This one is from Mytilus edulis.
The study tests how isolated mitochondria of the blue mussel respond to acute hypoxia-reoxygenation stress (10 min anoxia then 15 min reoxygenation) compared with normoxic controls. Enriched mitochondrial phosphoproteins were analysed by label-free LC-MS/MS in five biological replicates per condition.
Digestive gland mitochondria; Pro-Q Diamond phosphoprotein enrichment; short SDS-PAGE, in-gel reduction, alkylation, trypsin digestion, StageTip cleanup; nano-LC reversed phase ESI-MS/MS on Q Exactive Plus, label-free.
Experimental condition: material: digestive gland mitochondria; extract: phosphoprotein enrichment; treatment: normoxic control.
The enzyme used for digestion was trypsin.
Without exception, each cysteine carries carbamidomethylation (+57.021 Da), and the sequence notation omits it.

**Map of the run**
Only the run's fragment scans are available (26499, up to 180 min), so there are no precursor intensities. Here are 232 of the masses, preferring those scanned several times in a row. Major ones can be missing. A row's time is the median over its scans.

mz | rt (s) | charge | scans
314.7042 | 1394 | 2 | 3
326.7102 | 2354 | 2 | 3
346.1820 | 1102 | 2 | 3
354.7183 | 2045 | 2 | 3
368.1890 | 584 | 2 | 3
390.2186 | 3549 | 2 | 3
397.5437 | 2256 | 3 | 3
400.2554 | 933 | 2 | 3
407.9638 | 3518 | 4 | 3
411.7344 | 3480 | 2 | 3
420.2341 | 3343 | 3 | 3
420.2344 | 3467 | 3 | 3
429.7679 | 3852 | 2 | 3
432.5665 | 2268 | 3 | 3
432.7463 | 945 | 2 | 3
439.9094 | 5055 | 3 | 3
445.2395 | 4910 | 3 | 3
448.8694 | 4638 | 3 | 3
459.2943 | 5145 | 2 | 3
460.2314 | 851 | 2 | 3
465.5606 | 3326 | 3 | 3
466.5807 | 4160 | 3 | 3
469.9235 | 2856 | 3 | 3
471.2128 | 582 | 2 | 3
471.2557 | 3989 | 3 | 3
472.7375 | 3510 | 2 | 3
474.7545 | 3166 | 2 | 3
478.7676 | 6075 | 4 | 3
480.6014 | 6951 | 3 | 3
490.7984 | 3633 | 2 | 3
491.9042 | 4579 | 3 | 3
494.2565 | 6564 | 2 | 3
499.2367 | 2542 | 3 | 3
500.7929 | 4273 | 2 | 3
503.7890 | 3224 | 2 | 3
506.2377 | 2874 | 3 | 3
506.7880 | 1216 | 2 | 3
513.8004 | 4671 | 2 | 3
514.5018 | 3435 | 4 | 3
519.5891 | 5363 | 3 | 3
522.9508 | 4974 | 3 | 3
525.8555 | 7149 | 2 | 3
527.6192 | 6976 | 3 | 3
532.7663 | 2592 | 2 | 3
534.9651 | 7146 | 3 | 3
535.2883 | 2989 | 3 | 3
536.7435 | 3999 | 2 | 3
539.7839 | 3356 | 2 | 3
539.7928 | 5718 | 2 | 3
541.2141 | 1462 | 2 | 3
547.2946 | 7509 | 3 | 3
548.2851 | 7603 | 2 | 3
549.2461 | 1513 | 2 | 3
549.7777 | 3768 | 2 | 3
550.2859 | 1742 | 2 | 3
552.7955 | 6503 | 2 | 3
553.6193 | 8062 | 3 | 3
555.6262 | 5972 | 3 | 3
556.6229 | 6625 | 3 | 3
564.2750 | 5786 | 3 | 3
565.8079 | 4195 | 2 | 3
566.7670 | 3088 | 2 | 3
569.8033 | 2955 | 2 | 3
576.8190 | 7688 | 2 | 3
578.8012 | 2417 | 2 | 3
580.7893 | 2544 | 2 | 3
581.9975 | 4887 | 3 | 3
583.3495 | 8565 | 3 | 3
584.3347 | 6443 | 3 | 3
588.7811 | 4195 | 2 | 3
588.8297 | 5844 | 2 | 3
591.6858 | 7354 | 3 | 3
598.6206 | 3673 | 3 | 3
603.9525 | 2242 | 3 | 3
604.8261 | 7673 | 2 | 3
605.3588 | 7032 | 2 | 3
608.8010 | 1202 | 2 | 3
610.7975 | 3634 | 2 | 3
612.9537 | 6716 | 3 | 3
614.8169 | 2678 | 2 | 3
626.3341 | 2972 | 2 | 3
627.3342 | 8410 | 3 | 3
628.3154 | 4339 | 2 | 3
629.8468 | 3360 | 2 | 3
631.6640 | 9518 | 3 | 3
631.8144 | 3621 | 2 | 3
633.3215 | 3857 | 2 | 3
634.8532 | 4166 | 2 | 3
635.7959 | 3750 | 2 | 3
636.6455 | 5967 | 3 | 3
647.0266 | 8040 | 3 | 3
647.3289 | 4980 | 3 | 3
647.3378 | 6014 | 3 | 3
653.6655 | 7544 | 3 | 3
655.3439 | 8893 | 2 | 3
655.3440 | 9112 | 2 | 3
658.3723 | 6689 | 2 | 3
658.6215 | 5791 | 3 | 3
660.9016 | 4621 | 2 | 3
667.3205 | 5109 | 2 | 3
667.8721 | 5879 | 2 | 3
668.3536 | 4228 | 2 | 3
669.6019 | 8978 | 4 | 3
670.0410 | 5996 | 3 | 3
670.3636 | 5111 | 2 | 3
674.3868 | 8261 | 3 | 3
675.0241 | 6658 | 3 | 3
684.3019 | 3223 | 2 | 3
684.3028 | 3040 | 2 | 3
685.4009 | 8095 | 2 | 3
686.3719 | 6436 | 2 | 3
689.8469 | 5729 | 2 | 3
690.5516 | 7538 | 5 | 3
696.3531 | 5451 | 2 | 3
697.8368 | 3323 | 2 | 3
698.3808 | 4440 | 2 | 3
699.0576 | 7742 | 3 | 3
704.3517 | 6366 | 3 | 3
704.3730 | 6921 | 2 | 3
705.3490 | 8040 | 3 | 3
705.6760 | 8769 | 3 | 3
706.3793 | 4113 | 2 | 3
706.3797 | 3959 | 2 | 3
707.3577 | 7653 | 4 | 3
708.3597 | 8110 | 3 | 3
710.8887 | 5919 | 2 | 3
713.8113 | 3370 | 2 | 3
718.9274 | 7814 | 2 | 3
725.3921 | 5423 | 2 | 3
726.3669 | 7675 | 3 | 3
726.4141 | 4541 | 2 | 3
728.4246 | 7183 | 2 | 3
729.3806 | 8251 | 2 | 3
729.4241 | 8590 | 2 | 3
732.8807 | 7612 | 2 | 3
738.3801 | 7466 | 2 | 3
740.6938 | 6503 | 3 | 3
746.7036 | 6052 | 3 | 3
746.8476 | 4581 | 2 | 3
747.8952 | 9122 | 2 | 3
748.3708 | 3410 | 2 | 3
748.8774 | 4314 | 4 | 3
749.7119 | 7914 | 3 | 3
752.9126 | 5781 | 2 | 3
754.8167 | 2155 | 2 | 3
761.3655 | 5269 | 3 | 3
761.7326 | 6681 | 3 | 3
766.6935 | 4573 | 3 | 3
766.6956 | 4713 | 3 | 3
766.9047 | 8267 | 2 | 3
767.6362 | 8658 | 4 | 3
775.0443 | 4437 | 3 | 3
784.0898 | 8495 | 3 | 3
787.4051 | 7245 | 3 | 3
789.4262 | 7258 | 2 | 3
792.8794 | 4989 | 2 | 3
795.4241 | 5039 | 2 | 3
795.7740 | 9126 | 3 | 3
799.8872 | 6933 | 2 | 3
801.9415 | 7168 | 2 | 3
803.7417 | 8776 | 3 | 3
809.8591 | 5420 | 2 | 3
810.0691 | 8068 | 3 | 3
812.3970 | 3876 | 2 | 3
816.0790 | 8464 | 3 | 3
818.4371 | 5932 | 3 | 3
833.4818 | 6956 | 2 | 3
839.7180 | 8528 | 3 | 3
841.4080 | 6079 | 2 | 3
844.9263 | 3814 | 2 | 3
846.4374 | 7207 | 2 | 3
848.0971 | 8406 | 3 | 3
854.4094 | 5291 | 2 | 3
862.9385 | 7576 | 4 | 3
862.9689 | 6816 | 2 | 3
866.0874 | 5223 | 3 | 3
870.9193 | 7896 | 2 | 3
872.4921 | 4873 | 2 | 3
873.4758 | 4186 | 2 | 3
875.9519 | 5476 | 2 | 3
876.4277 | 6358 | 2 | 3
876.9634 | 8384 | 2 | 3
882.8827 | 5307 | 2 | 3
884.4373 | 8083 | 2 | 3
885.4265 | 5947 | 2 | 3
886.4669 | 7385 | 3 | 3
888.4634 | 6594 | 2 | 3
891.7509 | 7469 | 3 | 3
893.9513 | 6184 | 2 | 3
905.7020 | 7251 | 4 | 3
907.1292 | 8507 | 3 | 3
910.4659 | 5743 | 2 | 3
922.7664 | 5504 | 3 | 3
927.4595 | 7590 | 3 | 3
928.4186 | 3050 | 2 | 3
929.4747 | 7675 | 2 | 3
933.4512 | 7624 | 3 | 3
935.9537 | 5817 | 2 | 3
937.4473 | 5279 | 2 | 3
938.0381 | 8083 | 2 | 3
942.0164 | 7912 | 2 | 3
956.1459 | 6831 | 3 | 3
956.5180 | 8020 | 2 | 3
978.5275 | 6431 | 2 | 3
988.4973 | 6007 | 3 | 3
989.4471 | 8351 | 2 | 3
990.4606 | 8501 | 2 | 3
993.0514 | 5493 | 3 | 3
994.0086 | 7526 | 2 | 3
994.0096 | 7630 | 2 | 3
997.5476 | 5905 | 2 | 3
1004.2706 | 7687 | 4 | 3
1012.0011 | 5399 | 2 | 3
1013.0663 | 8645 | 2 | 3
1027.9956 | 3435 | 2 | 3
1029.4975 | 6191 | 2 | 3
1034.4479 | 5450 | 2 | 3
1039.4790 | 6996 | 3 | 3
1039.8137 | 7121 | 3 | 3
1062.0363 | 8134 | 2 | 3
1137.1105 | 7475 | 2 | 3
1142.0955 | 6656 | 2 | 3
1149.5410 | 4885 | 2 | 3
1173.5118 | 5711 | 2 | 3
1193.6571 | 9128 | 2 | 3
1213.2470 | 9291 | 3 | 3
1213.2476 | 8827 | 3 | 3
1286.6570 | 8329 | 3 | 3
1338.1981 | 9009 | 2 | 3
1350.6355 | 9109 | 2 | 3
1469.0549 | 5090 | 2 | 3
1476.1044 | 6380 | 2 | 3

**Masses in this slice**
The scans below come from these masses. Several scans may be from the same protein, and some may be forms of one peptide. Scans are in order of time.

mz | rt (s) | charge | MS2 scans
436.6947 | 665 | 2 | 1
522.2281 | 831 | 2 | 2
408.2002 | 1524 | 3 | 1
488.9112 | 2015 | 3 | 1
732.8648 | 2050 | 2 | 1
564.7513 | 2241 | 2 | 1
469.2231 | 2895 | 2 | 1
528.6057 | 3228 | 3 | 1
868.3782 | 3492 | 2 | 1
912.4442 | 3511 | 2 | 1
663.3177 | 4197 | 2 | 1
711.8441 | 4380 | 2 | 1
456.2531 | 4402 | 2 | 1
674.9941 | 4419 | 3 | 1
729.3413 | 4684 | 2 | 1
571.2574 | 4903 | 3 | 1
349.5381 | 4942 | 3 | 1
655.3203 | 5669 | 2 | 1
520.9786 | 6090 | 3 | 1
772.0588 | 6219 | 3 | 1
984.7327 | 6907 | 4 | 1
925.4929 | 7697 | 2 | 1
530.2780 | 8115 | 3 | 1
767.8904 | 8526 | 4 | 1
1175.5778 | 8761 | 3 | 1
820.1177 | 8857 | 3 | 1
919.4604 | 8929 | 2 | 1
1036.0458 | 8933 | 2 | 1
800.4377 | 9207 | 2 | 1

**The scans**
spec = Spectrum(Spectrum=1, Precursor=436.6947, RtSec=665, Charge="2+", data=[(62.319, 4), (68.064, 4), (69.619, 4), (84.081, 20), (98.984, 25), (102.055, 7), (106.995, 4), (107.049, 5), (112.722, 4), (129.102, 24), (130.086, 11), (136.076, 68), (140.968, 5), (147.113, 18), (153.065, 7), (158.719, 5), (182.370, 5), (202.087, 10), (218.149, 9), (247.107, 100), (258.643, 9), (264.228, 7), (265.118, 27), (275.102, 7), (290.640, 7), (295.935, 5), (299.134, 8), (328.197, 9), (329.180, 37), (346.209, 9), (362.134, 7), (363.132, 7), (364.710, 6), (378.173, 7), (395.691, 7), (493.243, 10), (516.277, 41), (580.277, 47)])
Matches:
- EYSM[Oxidation]QAK (firm, 99%)
Protein: Guanylate cyclase (MEDL_20073, A0A8S3RGD5)
Explained peaks:
imm. K-NH3: 84.081
a1: 102.055
y1-H2O: 129.102
y1-NH3: 130.086
imm. Y: 136.076
y1: 147.113
y2: 218.149
y5-CH4SO 2+: 258.643
a2: 265.118
b2-H2O: 275.102
y5 2+: 290.640
y3-H2O: 328.197
y3-NH3: 329.180
y3: 346.209
b3-H2O: 362.134
int(SM[Oxidation]Q): 363.132
y4: 493.243
y5-CH4SO: 516.277
y5: 580.277

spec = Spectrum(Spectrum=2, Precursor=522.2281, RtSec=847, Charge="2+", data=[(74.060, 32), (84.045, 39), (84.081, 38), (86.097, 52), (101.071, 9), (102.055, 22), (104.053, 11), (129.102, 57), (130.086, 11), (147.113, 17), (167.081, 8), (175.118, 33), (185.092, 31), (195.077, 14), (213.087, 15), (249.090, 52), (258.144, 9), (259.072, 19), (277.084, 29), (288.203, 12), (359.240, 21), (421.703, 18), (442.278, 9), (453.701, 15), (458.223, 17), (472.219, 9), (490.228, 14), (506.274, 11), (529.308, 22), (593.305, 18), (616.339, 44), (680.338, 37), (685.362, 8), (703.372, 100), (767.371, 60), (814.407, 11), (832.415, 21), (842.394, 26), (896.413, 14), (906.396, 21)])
Matches:
- M[Oxidation]ESSSM[Oxidation]ALR (firm, 99%)
Protein: Guanylate cyclase (MEDL_20073, A0A8S3RGD5)
Explained peaks:
imm. E-H2O: 84.045
imm. L/I: 86.097
imm. E: 102.055
imm. M: 104.053
y1: 175.118
b2-CH4SO: 213.087
a2: 249.090
b2-H2O: 259.072
b2: 277.084
y2: 288.203
y3: 359.240
y4-CH4SO: 442.278
p-CH4SO 2+: 490.228
y4: 506.274
y5-CH4SO: 529.308
y5: 593.305
y6-CH4SO: 616.339
y6: 680.338
y7-CH4SO: 703.372
y7: 767.371
y8-CH4SO: 832.415
y8: 896.413

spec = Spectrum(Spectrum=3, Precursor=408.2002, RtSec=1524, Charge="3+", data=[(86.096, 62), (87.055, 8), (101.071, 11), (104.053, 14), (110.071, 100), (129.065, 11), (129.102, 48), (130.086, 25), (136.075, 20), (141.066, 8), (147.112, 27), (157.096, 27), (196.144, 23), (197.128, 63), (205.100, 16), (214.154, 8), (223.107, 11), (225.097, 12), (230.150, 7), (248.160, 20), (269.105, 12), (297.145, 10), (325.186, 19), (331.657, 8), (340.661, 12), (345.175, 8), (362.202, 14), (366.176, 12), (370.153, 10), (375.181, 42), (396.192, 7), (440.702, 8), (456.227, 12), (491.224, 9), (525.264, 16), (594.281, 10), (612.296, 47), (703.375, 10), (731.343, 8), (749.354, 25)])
Matches:
- QLTMHSYNTK (firm, 99%)
Protein: Guanylate cyclase (MEDL_20073, A0A8S3RGD5)
Explained peaks:
imm. L/I: 86.096
imm. N: 87.055
a1: 101.071
imm. M: 104.053
imm. H: 110.071
y1-H2O: 129.102
y1-NH3: 130.086
imm. Y: 136.075
y1: 147.112
a2: 214.154
int(HS): 225.097
y2-H2O: 230.150
y2: 248.160
int(MH): 269.105
b5-H2O 2+: 297.145
b3-H2O: 325.186
b6-H2O 2+: 340.661
y3-NH3: 345.175
y3: 362.202
y6-H2O 2+: 366.176
int(TMH): 370.153
y6 2+: 375.181
y7 2+: 440.702
b4-H2O: 456.227
y8 2+: 491.224
y4: 525.264
y5: 612.296
y6-H2O: 731.343
y6: 749.354

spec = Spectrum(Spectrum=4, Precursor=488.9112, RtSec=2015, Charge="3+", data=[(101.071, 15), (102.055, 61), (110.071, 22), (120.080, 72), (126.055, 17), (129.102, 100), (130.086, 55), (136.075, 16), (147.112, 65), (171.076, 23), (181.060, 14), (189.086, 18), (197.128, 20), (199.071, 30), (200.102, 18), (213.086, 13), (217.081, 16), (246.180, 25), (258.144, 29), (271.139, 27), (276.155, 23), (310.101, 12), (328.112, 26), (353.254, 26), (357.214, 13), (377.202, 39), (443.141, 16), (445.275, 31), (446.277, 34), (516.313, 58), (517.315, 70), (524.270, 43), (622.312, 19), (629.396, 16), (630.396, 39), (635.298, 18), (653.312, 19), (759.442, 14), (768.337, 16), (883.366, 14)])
Matches:
- KKLPDDDEFTEK (firm, 99%)
Protein: Guanylate cyclase (MEDL_20073, A0A8S3RGD5)
Explained peaks:
imm. E: 102.055
imm. F: 120.080
b2 2+: 129.102
y1-NH3: 130.086
y1: 147.112
int(PD): 213.086
y2-H2O: 258.144
y2: 276.155
int(PDD): 328.112
b3-NH3: 353.254
y3: 377.202
int(PDDD): 443.141
y4: 524.270
y5-H2O: 635.298
y5: 653.312
y6: 768.337
y7: 883.366

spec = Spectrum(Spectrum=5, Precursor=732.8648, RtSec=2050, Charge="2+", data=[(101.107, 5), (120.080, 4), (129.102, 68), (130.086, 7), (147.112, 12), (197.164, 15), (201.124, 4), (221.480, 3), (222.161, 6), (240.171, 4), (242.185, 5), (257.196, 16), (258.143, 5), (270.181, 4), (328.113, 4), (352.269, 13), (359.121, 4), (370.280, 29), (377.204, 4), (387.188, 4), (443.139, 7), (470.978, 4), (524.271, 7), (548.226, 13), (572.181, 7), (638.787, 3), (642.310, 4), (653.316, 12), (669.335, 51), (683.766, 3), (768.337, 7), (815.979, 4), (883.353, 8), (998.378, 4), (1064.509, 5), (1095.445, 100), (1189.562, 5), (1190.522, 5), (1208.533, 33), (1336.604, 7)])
Same neutral mass as scan 4, at another charge. Shared peaks include scan 4's y1, y3, y4, y5, y6 and y7.
Matches:
- KKLPDDDEFTEK (firm, 99%)
Protein: Guanylate cyclase (MEDL_20073, A0A8S3RGD5)
Explained peaks:
a1: 101.107
imm. F: 120.080
y1-H2O: 129.102
y1-NH3: 130.086
y1: 147.112
b2-NH3: 240.171
int(KL): 242.185
b2: 257.196
y2-H2O: 258.143
int(PDD): 328.113
b3-H2O: 352.269
b3: 370.280
y3: 377.204
int(PDDD): 443.139
y4: 524.271
y9 2+: 548.226
int(PDDDE): 572.181
y5: 653.316
y6: 768.337
y7: 883.353
y8: 998.378
y9: 1095.445
b10: 1189.562
y10-H2O: 1190.522
y10: 1208.533
y11: 1336.604

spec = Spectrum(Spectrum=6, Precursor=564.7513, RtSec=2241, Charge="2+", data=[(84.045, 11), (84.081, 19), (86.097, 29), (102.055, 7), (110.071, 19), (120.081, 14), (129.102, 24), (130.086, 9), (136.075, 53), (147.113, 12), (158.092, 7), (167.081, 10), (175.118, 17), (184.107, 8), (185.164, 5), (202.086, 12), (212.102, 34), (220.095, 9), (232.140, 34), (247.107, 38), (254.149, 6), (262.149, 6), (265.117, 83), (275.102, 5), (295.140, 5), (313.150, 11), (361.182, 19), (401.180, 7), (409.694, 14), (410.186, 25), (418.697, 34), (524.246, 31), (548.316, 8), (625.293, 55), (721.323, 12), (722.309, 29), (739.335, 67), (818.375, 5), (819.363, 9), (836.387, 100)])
Matches:
- EYPNTYEGR (firm, 99%)
Protein: Guanylate cyclase (MEDL_20073, A0A8S3RGD5)
Explained peaks:
imm. E-H2O: 84.045
a1: 102.055
imm. Y: 136.075
y1-NH3: 158.092
y1: 175.118
int(PN-CO): 184.107
int(PN): 212.102
y2: 232.140
a2: 265.117
b2-H2O: 275.102
y5 2+: 313.150
y3: 361.182
y7-H2O 2+: 409.694
y7-NH3 2+: 410.186
y7 2+: 418.697
y4: 524.246
y5: 625.293
y6-H2O: 721.323
y6-NH3: 722.309
y6: 739.335
y7-H2O: 818.375
y7-NH3: 819.363
y7: 836.387

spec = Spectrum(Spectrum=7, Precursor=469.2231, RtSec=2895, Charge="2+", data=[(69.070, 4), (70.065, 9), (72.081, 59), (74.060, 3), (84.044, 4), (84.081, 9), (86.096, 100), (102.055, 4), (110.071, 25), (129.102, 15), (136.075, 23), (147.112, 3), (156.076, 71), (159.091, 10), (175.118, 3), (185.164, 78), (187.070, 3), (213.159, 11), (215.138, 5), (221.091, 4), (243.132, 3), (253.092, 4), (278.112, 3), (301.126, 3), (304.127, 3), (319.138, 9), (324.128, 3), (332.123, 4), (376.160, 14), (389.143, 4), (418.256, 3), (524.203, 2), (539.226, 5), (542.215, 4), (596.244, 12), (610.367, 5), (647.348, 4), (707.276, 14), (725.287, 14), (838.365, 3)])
Matches:
- VIEGYGYH (firm, 99%)
Protein: Large ribosomal subunit protein uL13 (RpL13A, Q3HNK3)
Explained peaks:
imm. V: 72.081
imm. E-H2O: 84.044
imm. L/I: 86.096
imm. E: 102.055
imm. H: 110.071
imm. Y: 136.075
y1: 156.076
a2: 185.164
int(EG): 187.070
b2: 213.159
int(IE-CO): 215.138
int(GY): 221.091
int(IE): 243.132
int(GYG): 278.112
y2-H2O: 301.126
y2: 319.138
y3: 376.160
y4: 539.226
y5: 596.244
y6-H2O: 707.276
y6: 725.287
y7: 838.365

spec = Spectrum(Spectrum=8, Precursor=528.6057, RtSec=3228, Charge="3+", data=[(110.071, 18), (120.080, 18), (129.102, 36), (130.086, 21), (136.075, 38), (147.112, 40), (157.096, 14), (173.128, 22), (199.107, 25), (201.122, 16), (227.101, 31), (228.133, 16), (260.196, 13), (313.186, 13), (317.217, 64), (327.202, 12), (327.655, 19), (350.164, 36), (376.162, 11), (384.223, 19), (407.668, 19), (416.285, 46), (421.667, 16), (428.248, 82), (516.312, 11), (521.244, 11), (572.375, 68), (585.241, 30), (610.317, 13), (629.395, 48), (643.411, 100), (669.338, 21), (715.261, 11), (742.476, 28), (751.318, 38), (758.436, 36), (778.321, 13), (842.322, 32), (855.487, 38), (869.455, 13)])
Matches:
- VGM[Oxidation]HSGPCVAGVVGLK (firm, 99%)
Protein: Guanylate cyclase (MEDL_20073, A0A8S3RGD5)
Explained peaks:
imm. H: 110.071
a2: 129.102
y1-NH3: 130.086
y1: 147.112
b2: 157.096
int(VAG): 228.133
y2: 260.196
int(GVVG): 313.186
y3: 317.217
int(VAGV): 327.202
y4: 416.285
b8 2+: 421.667
b6-CH4SO: 521.244
y6: 572.375
b6: 585.241
y7: 643.411
y8: 742.476
b8-CH4SO: 778.321
b8: 842.322

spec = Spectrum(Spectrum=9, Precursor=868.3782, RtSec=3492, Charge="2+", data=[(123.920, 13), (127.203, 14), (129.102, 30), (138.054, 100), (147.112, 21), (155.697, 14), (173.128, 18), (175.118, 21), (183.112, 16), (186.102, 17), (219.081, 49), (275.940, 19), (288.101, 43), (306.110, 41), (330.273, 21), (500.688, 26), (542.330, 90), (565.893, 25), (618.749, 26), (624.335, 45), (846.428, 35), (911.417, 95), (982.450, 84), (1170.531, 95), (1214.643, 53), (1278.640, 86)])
Matches:
- AM[Oxidation]SIM[Oxidation]STAGDDFATSAK (good, 90%)
Protein: Guanylate cyclase (MEDL_20073, A0A8S3RGD5)
Explained peaks:
y1-H2O: 129.102
y1: 147.112
b2: 219.081
b3-H2O: 288.101
b3: 306.110
y6: 624.335
y9: 911.417
y10: 982.450
y12: 1170.531

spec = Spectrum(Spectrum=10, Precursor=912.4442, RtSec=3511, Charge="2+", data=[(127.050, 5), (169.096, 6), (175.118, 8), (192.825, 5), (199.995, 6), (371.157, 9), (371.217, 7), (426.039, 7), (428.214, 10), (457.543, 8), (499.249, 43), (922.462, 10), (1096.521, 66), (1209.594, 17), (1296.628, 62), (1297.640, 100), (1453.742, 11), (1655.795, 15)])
Matches:
- APSDGVSISSTNSSSTIGR selected as M+1 (good, 90%)
Protein: Wiskott-Aldrich syndrome protein family member (MEDL_65504, A0A8S3VA01)
Explained peaks:
b2: 169.096
y1: 175.118
b4: 371.157
y9: 922.462
y11: 1096.521
y12: 1209.594
y13: 1296.628
y13 isotope: 1297.640

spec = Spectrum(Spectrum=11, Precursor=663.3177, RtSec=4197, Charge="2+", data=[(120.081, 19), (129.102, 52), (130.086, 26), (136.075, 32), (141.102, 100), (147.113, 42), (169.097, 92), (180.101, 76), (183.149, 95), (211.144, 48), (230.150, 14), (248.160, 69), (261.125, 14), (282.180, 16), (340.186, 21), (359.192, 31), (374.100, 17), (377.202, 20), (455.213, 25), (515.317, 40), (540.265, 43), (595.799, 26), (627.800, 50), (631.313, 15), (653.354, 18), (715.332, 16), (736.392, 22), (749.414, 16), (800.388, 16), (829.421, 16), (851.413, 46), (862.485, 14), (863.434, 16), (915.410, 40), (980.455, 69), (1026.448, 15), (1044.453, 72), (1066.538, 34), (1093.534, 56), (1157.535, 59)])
Matches:
- APLEDM[Oxidation]LYETK (firm, 99%)
Protein: Guanylate cyclase (MEDL_20073, A0A8S3RGD5)
Explained peaks:
y1-H2O: 129.102
y1-NH3: 130.086
imm. Y: 136.075
a2: 141.102
y1: 147.113
b2: 169.097
int(PL-CO): 183.149
int(PL): 211.144
y2-H2O: 230.150
y2: 248.160
int(M[Oxidation]L): 261.125
b3: 282.180
int(PLE): 340.186
y3-H2O: 359.192
y3: 377.202
int(PLED): 455.213
y4: 540.265
y10-CH4SO 2+: 595.799
y10 2+: 627.800
y5: 653.354
int(PLEDM[Oxidation]L): 715.332
y6: 800.388
y7-CH4SO: 851.413
y7: 915.410
y8-CH4SO: 980.455
y8-H2O: 1026.448
y8: 1044.453
y9-CH4SO: 1093.534
y9: 1157.535

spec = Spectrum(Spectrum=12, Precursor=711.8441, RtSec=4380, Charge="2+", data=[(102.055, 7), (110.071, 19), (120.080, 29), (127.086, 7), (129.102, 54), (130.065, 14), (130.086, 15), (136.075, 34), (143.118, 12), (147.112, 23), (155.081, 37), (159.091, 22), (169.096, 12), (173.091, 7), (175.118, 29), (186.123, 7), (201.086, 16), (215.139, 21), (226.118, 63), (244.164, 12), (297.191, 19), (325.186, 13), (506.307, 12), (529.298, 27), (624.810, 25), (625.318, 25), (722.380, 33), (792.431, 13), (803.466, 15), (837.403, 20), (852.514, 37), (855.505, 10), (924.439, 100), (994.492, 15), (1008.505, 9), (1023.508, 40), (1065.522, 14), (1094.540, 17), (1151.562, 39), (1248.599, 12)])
Matches:
- SSPGAVSDSEAFLR (firm, 99%)
Protein: XPO7 (MEDL_37701, A0A8S3T0P3)
Explained peaks:
imm. E: 102.055
imm. F: 120.080
y1: 175.118
int(PGA): 226.118
int(PGAV): 325.186
y4: 506.307
y12 2+: 624.810
y6: 722.380
y7: 837.403
y8: 924.439
y9: 1023.508
y10: 1094.540
y11: 1151.562

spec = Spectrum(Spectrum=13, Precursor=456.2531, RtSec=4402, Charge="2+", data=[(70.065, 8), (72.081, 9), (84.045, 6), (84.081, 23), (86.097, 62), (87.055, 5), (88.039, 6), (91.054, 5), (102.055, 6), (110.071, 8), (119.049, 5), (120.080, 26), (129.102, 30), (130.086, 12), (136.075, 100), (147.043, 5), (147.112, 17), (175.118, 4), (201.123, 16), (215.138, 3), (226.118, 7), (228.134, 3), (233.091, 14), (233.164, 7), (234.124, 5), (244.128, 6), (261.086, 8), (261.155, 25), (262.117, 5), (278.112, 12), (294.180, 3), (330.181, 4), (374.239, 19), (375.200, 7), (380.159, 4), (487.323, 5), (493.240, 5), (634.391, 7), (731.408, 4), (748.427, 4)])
Matches:
- YNFILNK (firm, 99%)
Protein: HSac2 domain-containing protein (MEDL_62383, A0A8S3V2Y4)
Explained peaks:
imm. K-NH3: 84.081
imm. L/I: 86.097
imm. N: 87.055
imm. F: 120.080
y1-H2O: 129.102
y1-NH3: 130.086
imm. Y: 136.075
y1: 147.112
int(LN): 228.134
int(NF-CO): 234.124
y2-NH3: 244.128
b2-NH3: 261.086
y2: 261.155
int(NF): 262.117
b2: 278.112
y3: 374.239
int(NFI): 375.200
y4: 487.323
y5: 634.391
y6-NH3: 731.408
y6: 748.427

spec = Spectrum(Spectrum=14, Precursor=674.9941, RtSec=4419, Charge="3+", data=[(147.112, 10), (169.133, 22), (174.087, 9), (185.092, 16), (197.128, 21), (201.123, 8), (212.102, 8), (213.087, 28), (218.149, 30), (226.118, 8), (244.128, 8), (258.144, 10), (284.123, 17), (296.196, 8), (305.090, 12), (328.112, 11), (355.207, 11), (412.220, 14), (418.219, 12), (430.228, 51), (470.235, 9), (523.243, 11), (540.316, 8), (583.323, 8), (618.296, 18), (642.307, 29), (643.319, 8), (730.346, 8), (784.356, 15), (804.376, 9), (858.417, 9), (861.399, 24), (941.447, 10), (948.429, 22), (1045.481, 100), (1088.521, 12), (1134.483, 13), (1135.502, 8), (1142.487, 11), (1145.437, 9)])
Matches:
- NSPVVTTTAFM[Oxidation]QM[Oxidation]LDHAK (good, 90%)
Protein: Guanylate cyclase (MEDL_20073, A0A8S3RGD5)
Explained peaks:
y1: 147.112
a2: 174.087
y2-NH3: 201.123
y2: 218.149
y3: 355.207
y4: 470.235
y5: 583.323
y6: 730.346
y14-H2O 2+: 804.376
y7: 858.417
y8-CH4SO: 941.447
y9-CH4SO: 1088.521

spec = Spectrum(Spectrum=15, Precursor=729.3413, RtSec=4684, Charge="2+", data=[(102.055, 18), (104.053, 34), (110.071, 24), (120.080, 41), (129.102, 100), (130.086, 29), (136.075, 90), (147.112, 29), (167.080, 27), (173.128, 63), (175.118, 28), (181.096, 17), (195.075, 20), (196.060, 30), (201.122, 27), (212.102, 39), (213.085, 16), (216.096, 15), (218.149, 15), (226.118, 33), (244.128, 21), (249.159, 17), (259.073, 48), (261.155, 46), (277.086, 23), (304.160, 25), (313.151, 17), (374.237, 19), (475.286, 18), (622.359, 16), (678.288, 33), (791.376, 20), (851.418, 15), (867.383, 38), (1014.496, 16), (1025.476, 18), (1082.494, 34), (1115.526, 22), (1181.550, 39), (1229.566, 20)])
Matches:
- MPNTYNDFTLNK (firm, 99%)
Protein: Guanylate cyclase (MEDL_20073, A0A8S3RGD5)
Explained peaks:
imm. M: 104.053
imm. F: 120.080
y1-H2O: 129.102
y1-NH3: 130.086
imm. Y: 136.075
y1: 147.112
y2-NH3: 244.128
y2: 261.155
int(PNT): 313.151
y3: 374.237
y4: 475.286
y5: 622.359
y7: 851.418
y8: 1014.496
y9: 1115.526
y10: 1229.566

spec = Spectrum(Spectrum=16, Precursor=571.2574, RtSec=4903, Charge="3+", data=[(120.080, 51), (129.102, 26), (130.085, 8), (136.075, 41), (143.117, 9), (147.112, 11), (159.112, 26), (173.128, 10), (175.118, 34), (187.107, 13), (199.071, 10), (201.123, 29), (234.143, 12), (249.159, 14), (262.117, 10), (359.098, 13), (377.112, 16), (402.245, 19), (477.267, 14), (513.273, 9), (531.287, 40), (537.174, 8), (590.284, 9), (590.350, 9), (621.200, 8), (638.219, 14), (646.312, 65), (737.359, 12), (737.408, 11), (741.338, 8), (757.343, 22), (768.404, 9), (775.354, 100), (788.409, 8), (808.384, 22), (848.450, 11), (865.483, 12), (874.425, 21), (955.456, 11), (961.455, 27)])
Matches:
- FNCDTLSVEDENLR (firm, 99%)
Protein: Guanylate cyclase (MEDL_20073, A0A8S3RGD5)
Explained peaks:
imm. F: 120.080
int(SV-CO): 159.112
int(LS-CO): 173.128
y1: 175.118
int(SV): 187.107
int(LS): 201.123
b2: 262.117
int(CDT-H2O): 359.098
int(CDT): 377.112
y3: 402.245
y4-H2O: 513.273
y4: 531.287
b4: 537.174
b5-NH3: 621.200
b5: 638.219
y5: 646.312
y6-H2O: 757.343
y6: 775.354
y7: 874.425
y8: 961.455

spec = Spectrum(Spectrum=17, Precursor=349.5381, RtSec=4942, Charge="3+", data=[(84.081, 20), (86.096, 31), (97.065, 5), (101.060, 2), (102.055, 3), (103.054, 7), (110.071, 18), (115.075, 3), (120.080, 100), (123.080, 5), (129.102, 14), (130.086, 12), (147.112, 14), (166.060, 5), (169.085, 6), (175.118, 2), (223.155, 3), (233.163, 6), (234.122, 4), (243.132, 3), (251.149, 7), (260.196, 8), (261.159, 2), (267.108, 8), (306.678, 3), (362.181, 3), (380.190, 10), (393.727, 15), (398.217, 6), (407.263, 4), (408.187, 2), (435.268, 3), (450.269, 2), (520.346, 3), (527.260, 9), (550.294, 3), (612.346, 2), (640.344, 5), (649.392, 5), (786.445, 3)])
Matches:
- FIHELFLK (firm, 99%)
Protein: COR domain-containing protein (MEDL_53546, A0A8S3U529)
Explained peaks:
imm. K-NH3: 84.081
imm. L/I: 86.096
imm. E: 102.055
imm. H: 110.071
imm. F: 120.080
y1-H2O: 129.102
y1-NH3: 130.086
y1: 147.112
int(IH-CO): 223.155
a2: 233.163
int(EL): 243.132
int(IH): 251.149
y2: 260.196
b2: 261.159
int(HE): 267.108
int(IHE-H2O): 362.181
int(IHE): 380.190
y6 2+: 393.727
b3: 398.217
y3: 407.263
y7 2+: 450.269
y4: 520.346
b4: 527.260
a5: 612.346
b5: 640.344
y5: 649.392
y6: 786.445

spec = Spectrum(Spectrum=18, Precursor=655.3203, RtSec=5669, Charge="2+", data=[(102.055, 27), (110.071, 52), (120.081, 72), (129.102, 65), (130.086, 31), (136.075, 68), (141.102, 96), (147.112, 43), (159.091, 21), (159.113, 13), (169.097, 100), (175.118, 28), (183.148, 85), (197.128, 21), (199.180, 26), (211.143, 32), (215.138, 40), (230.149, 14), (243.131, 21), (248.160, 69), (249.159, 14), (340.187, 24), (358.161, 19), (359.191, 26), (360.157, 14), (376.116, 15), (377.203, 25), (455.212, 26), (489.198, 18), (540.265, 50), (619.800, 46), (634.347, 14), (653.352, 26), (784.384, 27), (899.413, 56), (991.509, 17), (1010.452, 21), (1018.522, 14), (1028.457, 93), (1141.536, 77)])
Against scan 11, the neutral mass is about 15.99 Da lighter. The peaks in common include scan 11's b2, y1, y2, y3, y4 and y5. Shifted by that mass, divided by the ion's charge: scan 11's y6 to 784.384, y7 to 899.413, y8 to 1028.457, y9 to 1141.536, y10 2+ to 619.800.
Matches:
- APLEDMLYETK (firm, 99%)
Protein: Guanylate cyclase (MEDL_20073, A0A8S3RGD5)
Explained peaks:
imm. E: 102.055
y1-H2O: 129.102
y1-NH3: 130.086
imm. Y: 136.075
a2: 141.102
y1: 147.112
b2: 169.097
int(PL-CO): 183.148
int(PL): 211.143
int(LE-CO): 215.138
y2-H2O: 230.149
int(LE): 243.131
y2: 248.160
int(PLE): 340.187
int(LED): 358.161
y3-H2O: 359.191
int(DML): 360.157
int(EDM): 376.116
y3: 377.203
int(PLED): 455.212
int(LEDM): 489.198
y4: 540.265
y10 2+: 619.800
y5: 653.352
y6: 784.384
y7: 899.413
y8-H2O: 1010.452
y8: 1028.457
y9: 1141.536

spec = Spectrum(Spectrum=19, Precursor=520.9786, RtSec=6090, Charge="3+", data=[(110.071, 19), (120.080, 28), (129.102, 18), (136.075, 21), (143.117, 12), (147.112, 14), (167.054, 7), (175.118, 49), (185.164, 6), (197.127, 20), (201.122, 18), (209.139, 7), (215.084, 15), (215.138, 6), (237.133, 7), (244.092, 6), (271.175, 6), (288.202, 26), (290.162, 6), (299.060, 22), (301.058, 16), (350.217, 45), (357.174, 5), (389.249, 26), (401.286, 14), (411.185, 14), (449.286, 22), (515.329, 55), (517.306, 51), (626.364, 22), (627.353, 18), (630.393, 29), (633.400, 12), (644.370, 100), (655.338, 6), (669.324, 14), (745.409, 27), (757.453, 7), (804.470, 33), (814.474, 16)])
Matches:
- IVHVALNGLENILR (firm, 99%)
Protein: Importin subunit alpha (MEDL_35633, A0A8S3SQD9)
Explained peaks:
imm. H: 110.071
y1: 175.118
a2: 185.164
int(VH-CO): 209.139
int(VH): 237.133
int(EN): 244.092
y2-NH3: 271.175
y2: 288.202
b3: 350.217
int(LEN): 357.174
y3: 401.286
b4: 449.286
y4: 515.329
y5-H2O: 626.364
b6: 633.400
y5: 644.370
y6: 757.453
b8: 804.470
y7: 814.474

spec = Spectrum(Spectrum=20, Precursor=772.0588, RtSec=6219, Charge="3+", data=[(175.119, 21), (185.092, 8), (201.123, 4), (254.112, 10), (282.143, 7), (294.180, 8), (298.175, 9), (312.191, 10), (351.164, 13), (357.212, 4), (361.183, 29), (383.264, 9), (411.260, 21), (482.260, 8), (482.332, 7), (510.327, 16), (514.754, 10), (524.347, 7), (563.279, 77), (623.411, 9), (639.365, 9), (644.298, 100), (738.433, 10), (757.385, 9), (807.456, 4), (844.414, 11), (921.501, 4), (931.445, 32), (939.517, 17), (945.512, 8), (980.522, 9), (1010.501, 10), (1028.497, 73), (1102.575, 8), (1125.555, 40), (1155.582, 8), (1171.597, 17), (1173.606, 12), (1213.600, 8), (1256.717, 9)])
Matches:
- VPTLVLDSNYSPPSSIPADADR (firm, 98%)
Protein: Guanylate cyclase (MEDL_20073, A0A8S3RGD5)
Explained peaks:
y1: 175.119
int(SP): 185.092
int(SI): 201.123
int(SPP): 282.143
int(PTL-H2O): 294.180
b3: 298.175
int(PTL): 312.191
y3: 361.183
a4: 383.264
b4: 411.260
int(PPSSI): 482.260
a5: 482.332
b5: 510.327
y10 2+: 514.754
y11 2+: 563.279
b6: 623.411
y6: 644.298
b7: 738.433
y7: 757.385
b8-H2O: 807.456
y8: 844.414
b9-H2O: 921.501
y9: 931.445
b9: 939.517
y10: 1028.497
b10: 1102.575
y11: 1125.555
b11-H2O: 1171.597

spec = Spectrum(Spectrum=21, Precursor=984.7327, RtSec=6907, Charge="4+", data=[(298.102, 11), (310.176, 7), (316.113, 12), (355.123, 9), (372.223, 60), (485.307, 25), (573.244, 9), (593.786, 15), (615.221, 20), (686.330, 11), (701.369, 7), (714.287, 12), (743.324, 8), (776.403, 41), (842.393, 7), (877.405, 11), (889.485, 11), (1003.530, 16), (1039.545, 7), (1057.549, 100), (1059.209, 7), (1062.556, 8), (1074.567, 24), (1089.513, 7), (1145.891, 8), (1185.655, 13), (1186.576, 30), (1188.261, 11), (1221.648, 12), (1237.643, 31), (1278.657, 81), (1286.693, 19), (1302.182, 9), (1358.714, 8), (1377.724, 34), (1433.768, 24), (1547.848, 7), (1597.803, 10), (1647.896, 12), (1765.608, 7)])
Matches: unassigned
Several fragments fit a peptide of similar m/z: ELEGYVGFANLPNQVYR [z=2] - y6 776.403, y7 889.485, y8 1003.530, y9 1074.567, y11 1278.657, y12 1377.724, y14 1597.803

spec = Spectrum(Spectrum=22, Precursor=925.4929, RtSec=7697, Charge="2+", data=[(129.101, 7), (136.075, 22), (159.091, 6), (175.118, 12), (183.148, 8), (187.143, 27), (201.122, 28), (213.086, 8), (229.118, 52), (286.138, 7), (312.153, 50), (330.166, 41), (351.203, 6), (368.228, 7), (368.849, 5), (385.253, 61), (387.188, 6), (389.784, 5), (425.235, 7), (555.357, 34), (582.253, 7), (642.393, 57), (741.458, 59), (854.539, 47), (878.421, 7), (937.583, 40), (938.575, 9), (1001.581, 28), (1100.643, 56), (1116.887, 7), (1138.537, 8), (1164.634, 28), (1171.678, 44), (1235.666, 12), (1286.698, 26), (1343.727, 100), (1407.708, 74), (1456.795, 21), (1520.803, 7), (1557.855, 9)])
Matches:
- VETIGDAYM[Oxidation]IVSGLPIR (firm, 99%)
Protein: Guanylate cyclase (MEDL_20073, A0A8S3RGD5)
Explained peaks:
imm. Y: 136.075
y1: 175.118
a2: 201.122
b2: 229.118
int(IGD): 286.138
b3-H2O: 312.153
b3: 330.166
y3-NH3: 368.228
y3: 385.253
b4-H2O: 425.235
y5: 555.357
y6: 642.393
y7: 741.458
y8: 854.539
y9: 1001.581
y10-CH4SO: 1100.643
y10: 1164.634
y11-CH4SO: 1171.678
y11: 1235.666
y12-CH4SO: 1286.698
y13-CH4SO: 1343.727
y13: 1407.708
y14: 1520.803
y15-CH4SO: 1557.855

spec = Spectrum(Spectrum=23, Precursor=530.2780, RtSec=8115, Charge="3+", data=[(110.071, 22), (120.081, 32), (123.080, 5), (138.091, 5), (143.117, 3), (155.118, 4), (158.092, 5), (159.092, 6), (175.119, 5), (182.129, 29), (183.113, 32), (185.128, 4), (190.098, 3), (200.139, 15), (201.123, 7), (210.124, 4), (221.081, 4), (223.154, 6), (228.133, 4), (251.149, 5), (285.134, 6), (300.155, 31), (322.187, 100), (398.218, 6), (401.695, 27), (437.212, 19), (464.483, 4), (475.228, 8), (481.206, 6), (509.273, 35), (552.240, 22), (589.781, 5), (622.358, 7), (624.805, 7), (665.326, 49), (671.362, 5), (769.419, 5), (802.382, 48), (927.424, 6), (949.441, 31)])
Matches:
- QVLADIFHLDDFR (firm, 99%)
Protein: Coiled-coil domain-containing protein 189 (MEDL_54780, A0A8S3U9V2)
Explained peaks:
imm. H: 110.071
imm. F: 120.081
y1-NH3: 158.092
y1: 175.119
int(LA): 185.128
a2: 200.139
b2-H2O: 210.124
int(HL-CO): 223.154
b2: 228.133
int(HL): 251.149
int(FH): 285.134
int(LAD): 300.155
y2: 322.187
int(IFH): 398.218
y6 2+: 401.695
y3: 437.212
y7 2+: 475.228
int(HLDD): 481.206
b5-H2O: 509.273
y4: 552.240
b6-H2O: 622.358
y10 2+: 624.805
y5: 665.326
b7-H2O: 769.419
y6: 802.382
y7: 949.441

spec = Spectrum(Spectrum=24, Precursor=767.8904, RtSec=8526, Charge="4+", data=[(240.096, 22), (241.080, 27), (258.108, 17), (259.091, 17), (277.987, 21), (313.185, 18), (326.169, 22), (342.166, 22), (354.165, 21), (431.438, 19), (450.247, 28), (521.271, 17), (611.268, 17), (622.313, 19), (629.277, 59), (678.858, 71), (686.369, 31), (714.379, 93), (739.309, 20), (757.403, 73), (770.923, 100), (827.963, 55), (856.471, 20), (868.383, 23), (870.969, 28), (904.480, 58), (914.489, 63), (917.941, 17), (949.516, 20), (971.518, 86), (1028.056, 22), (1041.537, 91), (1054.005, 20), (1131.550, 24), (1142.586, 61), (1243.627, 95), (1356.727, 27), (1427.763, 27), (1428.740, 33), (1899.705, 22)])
Matches:
- QLEEEQEQLNSSLLALTTHFAHVQFR (good, 90%)
- QELEEQEQLNSSLLALTTHFAHVQFR (speculative, 5%)
Protein: RUN domain-containing protein 1 (MEDL_37790, A0A8S3SYB6)
Explained peaks (top candidate):
int(EQ-H2O): 240.096
int(EE-H2O): 241.080
int(EQ): 258.108
int(EE): 259.091
b3-NH3: 354.165
y3: 450.247
y8 2+: 521.271
b5-H2O: 611.268
y10 2+: 622.313
b5: 629.277
y11 2+: 678.858
y5: 686.369
y12 2+: 714.379
y6: 757.403
y13 2+: 770.923
b7-H2O: 868.383
y15 2+: 870.969
y7: 904.480
y16 2+: 914.489
y17 2+: 971.518
y18 2+: 1028.056
y8: 1041.537
y9: 1142.586
y10: 1243.627
y11: 1356.727
y12: 1427.763

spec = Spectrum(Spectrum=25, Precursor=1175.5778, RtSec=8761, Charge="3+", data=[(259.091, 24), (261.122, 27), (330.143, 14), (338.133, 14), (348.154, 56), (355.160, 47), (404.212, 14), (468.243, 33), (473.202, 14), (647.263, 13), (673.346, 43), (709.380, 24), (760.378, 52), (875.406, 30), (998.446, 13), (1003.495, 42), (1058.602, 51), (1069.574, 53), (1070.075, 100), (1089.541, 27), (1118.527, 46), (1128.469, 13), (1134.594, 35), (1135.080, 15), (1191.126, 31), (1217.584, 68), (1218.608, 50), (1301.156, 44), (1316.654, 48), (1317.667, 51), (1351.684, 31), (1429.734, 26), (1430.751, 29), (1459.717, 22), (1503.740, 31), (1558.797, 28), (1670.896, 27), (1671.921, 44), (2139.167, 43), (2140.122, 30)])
Matches:
- EEPYSSETGYLEPEQILQ[Deamidated]LVVDKDSPTAGEAK selected as M+1 (tentative, 50%)
- EEPYSSETGYLEPEQ[Deamidated]ILQLVVDKDSPTAGEAK selected as M+1 (speculative, 35%)
- other (speculative, 15%)
Protein: Guanylate cyclase (MEDL_20073, A0A8S3RGD5)
Explained peaks (top candidate):
b2: 259.091
int(PY): 261.122
int(PYS-H2O): 330.143
b3-H2O: 338.133
int(PYS): 348.154
int(PEQ): 355.160
y4: 404.212
int(PEQI): 468.243
y7: 673.346
y8: 760.378
y9: 875.406
y10: 1003.495
y20 2+: 1070.075
y11: 1118.527
y21 2+: 1134.594
y22 2+: 1191.126
y12: 1217.584
y24 2+: 1301.156
y13: 1316.654
y13 isotope: 1317.667
y25 2+: 1351.684
y14: 1429.734
y27 2+: 1459.717
y15: 1558.797

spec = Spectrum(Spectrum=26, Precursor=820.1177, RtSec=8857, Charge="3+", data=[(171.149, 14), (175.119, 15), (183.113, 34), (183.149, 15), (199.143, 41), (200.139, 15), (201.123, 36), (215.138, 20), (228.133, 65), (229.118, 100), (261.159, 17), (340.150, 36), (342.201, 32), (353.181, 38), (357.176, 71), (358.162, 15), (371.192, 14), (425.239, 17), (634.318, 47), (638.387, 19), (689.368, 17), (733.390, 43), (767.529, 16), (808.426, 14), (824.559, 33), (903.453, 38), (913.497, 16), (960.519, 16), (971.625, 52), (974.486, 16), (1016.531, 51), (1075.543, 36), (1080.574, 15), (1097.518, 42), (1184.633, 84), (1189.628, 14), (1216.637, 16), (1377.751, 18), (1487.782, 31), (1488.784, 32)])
Matches:
- LNEIYPIKGELIDNLVNMLEK (good, 90%)
Protein: Guanylate cyclase (MEDL_20073, A0A8S3RGD5)
Explained peaks:
a2: 200.139
b2: 228.133
b3-NH3: 340.150
int(LID): 342.201
b3: 357.176
y5: 634.318
int(PIKGEL): 638.387
y6: 733.390
y14 2+: 808.426
y16 2+: 913.497
y8: 960.519
y9: 1075.543
y13: 1487.782
y13 isotope: 1488.784

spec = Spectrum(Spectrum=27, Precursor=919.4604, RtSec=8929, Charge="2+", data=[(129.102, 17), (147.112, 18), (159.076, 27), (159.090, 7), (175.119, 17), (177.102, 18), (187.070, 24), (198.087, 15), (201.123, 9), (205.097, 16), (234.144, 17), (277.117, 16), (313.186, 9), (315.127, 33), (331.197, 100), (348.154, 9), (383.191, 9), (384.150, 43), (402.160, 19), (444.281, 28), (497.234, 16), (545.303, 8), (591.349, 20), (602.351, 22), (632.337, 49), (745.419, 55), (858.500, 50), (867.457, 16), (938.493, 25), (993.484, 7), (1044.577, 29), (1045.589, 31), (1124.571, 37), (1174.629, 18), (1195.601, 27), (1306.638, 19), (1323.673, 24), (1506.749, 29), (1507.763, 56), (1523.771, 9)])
Matches:
- DAQSLQAWAFEFLPSK (firm, 99%)
Protein: DnaJ homolog subfamily C member 10 (MEDL_29677, A0A8S3S284)
Explained peaks:
y1-H2O: 129.102
y1: 147.112
a2: 159.076
imm. W: 159.090
b2: 187.070
int(SL): 201.123
y2: 234.144
int(FE): 277.117
y3-H2O: 313.186
b3: 315.127
y3: 331.197
int(AFE): 348.154
b4-H2O: 384.150
b4: 402.160
y4: 444.281
b5-H2O: 497.234
y5: 591.349
y7: 867.457
y8: 938.493
y9: 1124.571
y10: 1195.601
y11-NH3: 1306.638
y11: 1323.673
y13-NH3: 1506.749
y13: 1523.771

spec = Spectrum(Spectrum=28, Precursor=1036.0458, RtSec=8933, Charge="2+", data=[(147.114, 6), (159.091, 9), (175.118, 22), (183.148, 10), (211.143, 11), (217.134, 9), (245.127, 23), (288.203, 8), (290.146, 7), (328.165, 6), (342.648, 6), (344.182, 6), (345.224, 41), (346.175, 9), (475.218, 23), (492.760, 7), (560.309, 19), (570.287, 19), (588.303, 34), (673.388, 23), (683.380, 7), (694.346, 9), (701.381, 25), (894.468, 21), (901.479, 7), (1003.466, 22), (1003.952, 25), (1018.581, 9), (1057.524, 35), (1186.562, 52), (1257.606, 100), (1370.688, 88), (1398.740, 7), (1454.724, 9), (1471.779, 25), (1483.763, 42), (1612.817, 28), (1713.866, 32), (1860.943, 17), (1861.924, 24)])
Matches:
- LPFTEILAEYSLAYDAVR (firm, 99%)
Protein: Guanylate cyclase (MEDL_20073, A0A8S3RGD5)
Explained peaks:
y1: 175.118
a2: 183.148
b2: 211.143
int(PF-CO): 217.134
int(PF): 245.127
int(PFT-H2O): 328.165
int(TEI): 344.182
y3: 345.224
int(PFT): 346.175
int(PFTE): 475.218
a5: 560.309
b5-H2O: 570.287
b5: 588.303
a6: 673.388
b6-H2O: 683.380
y6: 694.346
b6: 701.381
y8: 894.468
y9: 1057.524
y10: 1186.562
y11: 1257.606
y12: 1370.688
y13: 1483.763
y14: 1612.817
y15: 1713.866
y16: 1860.943

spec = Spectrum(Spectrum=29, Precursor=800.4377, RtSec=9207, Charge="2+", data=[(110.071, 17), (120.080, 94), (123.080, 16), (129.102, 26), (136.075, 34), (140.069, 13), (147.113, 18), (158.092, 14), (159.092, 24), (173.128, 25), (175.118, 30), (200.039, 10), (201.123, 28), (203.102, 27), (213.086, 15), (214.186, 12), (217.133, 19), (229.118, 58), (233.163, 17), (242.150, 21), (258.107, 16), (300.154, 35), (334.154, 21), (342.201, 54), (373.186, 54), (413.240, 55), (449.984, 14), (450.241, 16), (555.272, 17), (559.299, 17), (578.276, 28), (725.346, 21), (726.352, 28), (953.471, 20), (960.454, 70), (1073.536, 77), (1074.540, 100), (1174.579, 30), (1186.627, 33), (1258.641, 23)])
Matches:
- LDLAILSFFEQFR selected as M+1 (firm, 99%)
Protein: XPO7 (MEDL_37701, A0A8S3T0P3)
Explained peaks:
imm. F: 120.080
y1-NH3: 158.092
y1: 175.118
a2: 201.123
b2: 229.118
int(EQ): 258.107
int(DLA): 300.154
b3: 342.201
b4: 413.240
y3: 450.241
y5: 726.352
y7: 960.454
y8: 1073.536
y8 isotope: 1074.540
y9: 1186.627

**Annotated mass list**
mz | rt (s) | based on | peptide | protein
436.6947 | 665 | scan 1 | EYSM[Oxidation]QAK | Guanylate cyclase (A0A8S3RGD5)
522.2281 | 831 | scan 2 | M[Oxidation]ESSSM[Oxidation]ALR | Guanylate cyclase (A0A8S3RGD5)
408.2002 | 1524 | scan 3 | QLTMHSYNTK | Guanylate cyclase (A0A8S3RGD5)
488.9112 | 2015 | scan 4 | KKLPDDDEFTEK | Guanylate cyclase (A0A8S3RGD5)
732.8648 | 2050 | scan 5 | KKLPDDDEFTEK | Guanylate cyclase (A0A8S3RGD5)
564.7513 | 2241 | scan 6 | EYPNTYEGR | Guanylate cyclase (A0A8S3RGD5)
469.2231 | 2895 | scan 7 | VIEGYGYH | RpL13A
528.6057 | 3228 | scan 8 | VGM[Oxidation]HSGPCVAGVVGLK | Guanylate cyclase (A0A8S3RGD5)
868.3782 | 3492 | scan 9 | AM[Oxidation]SIM[Oxidation]STAGDDFATSAK | Guanylate cyclase (A0A8S3RGD5)
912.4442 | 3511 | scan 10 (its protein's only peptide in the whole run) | APSDGVSISSTNSSSTIGR selected as M+1 | Wiskott-Aldrich syndrome protein family member (A0A8S3VA01) (rests on one peptide)
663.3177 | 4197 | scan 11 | APLEDM[Oxidation]LYETK | Guanylate cyclase (A0A8S3RGD5)
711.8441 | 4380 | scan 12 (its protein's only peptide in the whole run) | SSPGAVSDSEAFLR | XPO7 (A0A8S3T0P3) (rests on one peptide)
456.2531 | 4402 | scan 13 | YNFILNK | HSac2 domain-containing protein (A0A8S3V2Y4)
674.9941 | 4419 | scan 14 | NSPVVTTTAFM[Oxidation]QM[Oxidation]LDHAK | Guanylate cyclase (A0A8S3RGD5)
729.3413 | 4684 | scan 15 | MPNTYNDFTLNK | Guanylate cyclase (A0A8S3RGD5)
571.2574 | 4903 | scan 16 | FNCDTLSVEDENLR | Guanylate cyclase (A0A8S3RGD5)
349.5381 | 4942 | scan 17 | FIHELFLK | COR domain-containing protein (A0A8S3U529)
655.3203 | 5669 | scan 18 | APLEDMLYETK | Guanylate cyclase (A0A8S3RGD5)
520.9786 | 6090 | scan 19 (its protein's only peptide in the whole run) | IVHVALNGLENILR | Importin subunit alpha (A0A8S3SQD9) (rests on one peptide)
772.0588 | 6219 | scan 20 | VPTLVLDSNYSPPSSIPADADR | Guanylate cyclase (A0A8S3RGD5)
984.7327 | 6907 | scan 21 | unknown | -
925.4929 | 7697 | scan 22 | VETIGDAYM[Oxidation]IVSGLPIR | Guanylate cyclase (A0A8S3RGD5)
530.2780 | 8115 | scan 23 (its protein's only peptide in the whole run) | QVLADIFHLDDFR | Coiled-coil domain-containing protein 189 (A0A8S3U9V2) (rests on one peptide)
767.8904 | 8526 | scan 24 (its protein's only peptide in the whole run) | QLEEEQEQLNSSLLALTTHFAHVQFR | RUN domain-containing protein 1 (A0A8S3SYB6) (rests on one peptide)
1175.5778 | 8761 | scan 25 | EEPYSSETGYLEPEQILQ[Deamidated]LVVDKDSPTAGEAK selected as M+1 (uncertain) | Guanylate cyclase (A0A8S3RGD5)
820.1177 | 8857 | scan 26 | LNEIYPIKGELIDNLVNMLEK | Guanylate cyclase (A0A8S3RGD5)
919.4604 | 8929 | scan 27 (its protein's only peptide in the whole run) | DAQSLQAWAFEFLPSK | DnaJ homolog subfamily C member 10 (A0A8S3S284) (rests on one peptide)
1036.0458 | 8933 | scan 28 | LPFTEILAEYSLAYDAVR | Guanylate cyclase (A0A8S3RGD5)
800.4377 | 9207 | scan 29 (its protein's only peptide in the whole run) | LDLAILSFFEQFR selected as M+1 | XPO7 (A0A8S3T0P3) (rests on one peptide)

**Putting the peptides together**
- Scans 1, 2, 3, 4, 5, 6, 8, 9, 11, 14, 15, 16, 18, 20, 22, 25, 26 and 28: 16 peptides of Guanylate cyclase (MEDL_20073, A0A8S3RGD5). These scans cover residues 38-59, 123-131, 259-269, 327-338, 460-487, 723-740, 833-839, 1062-1078, 1094-1107, 1217-1228, 1273-1304, 1362-1382, 1480-1496, 1533-1548 and 1565-1573 of its 1636 residues.
- Scans 12 and 29: 2 peptides of XPO7 (MEDL_37701, A0A8S3T0P3). These scans cover residues 224-236 and 639-652 of its 775 residues.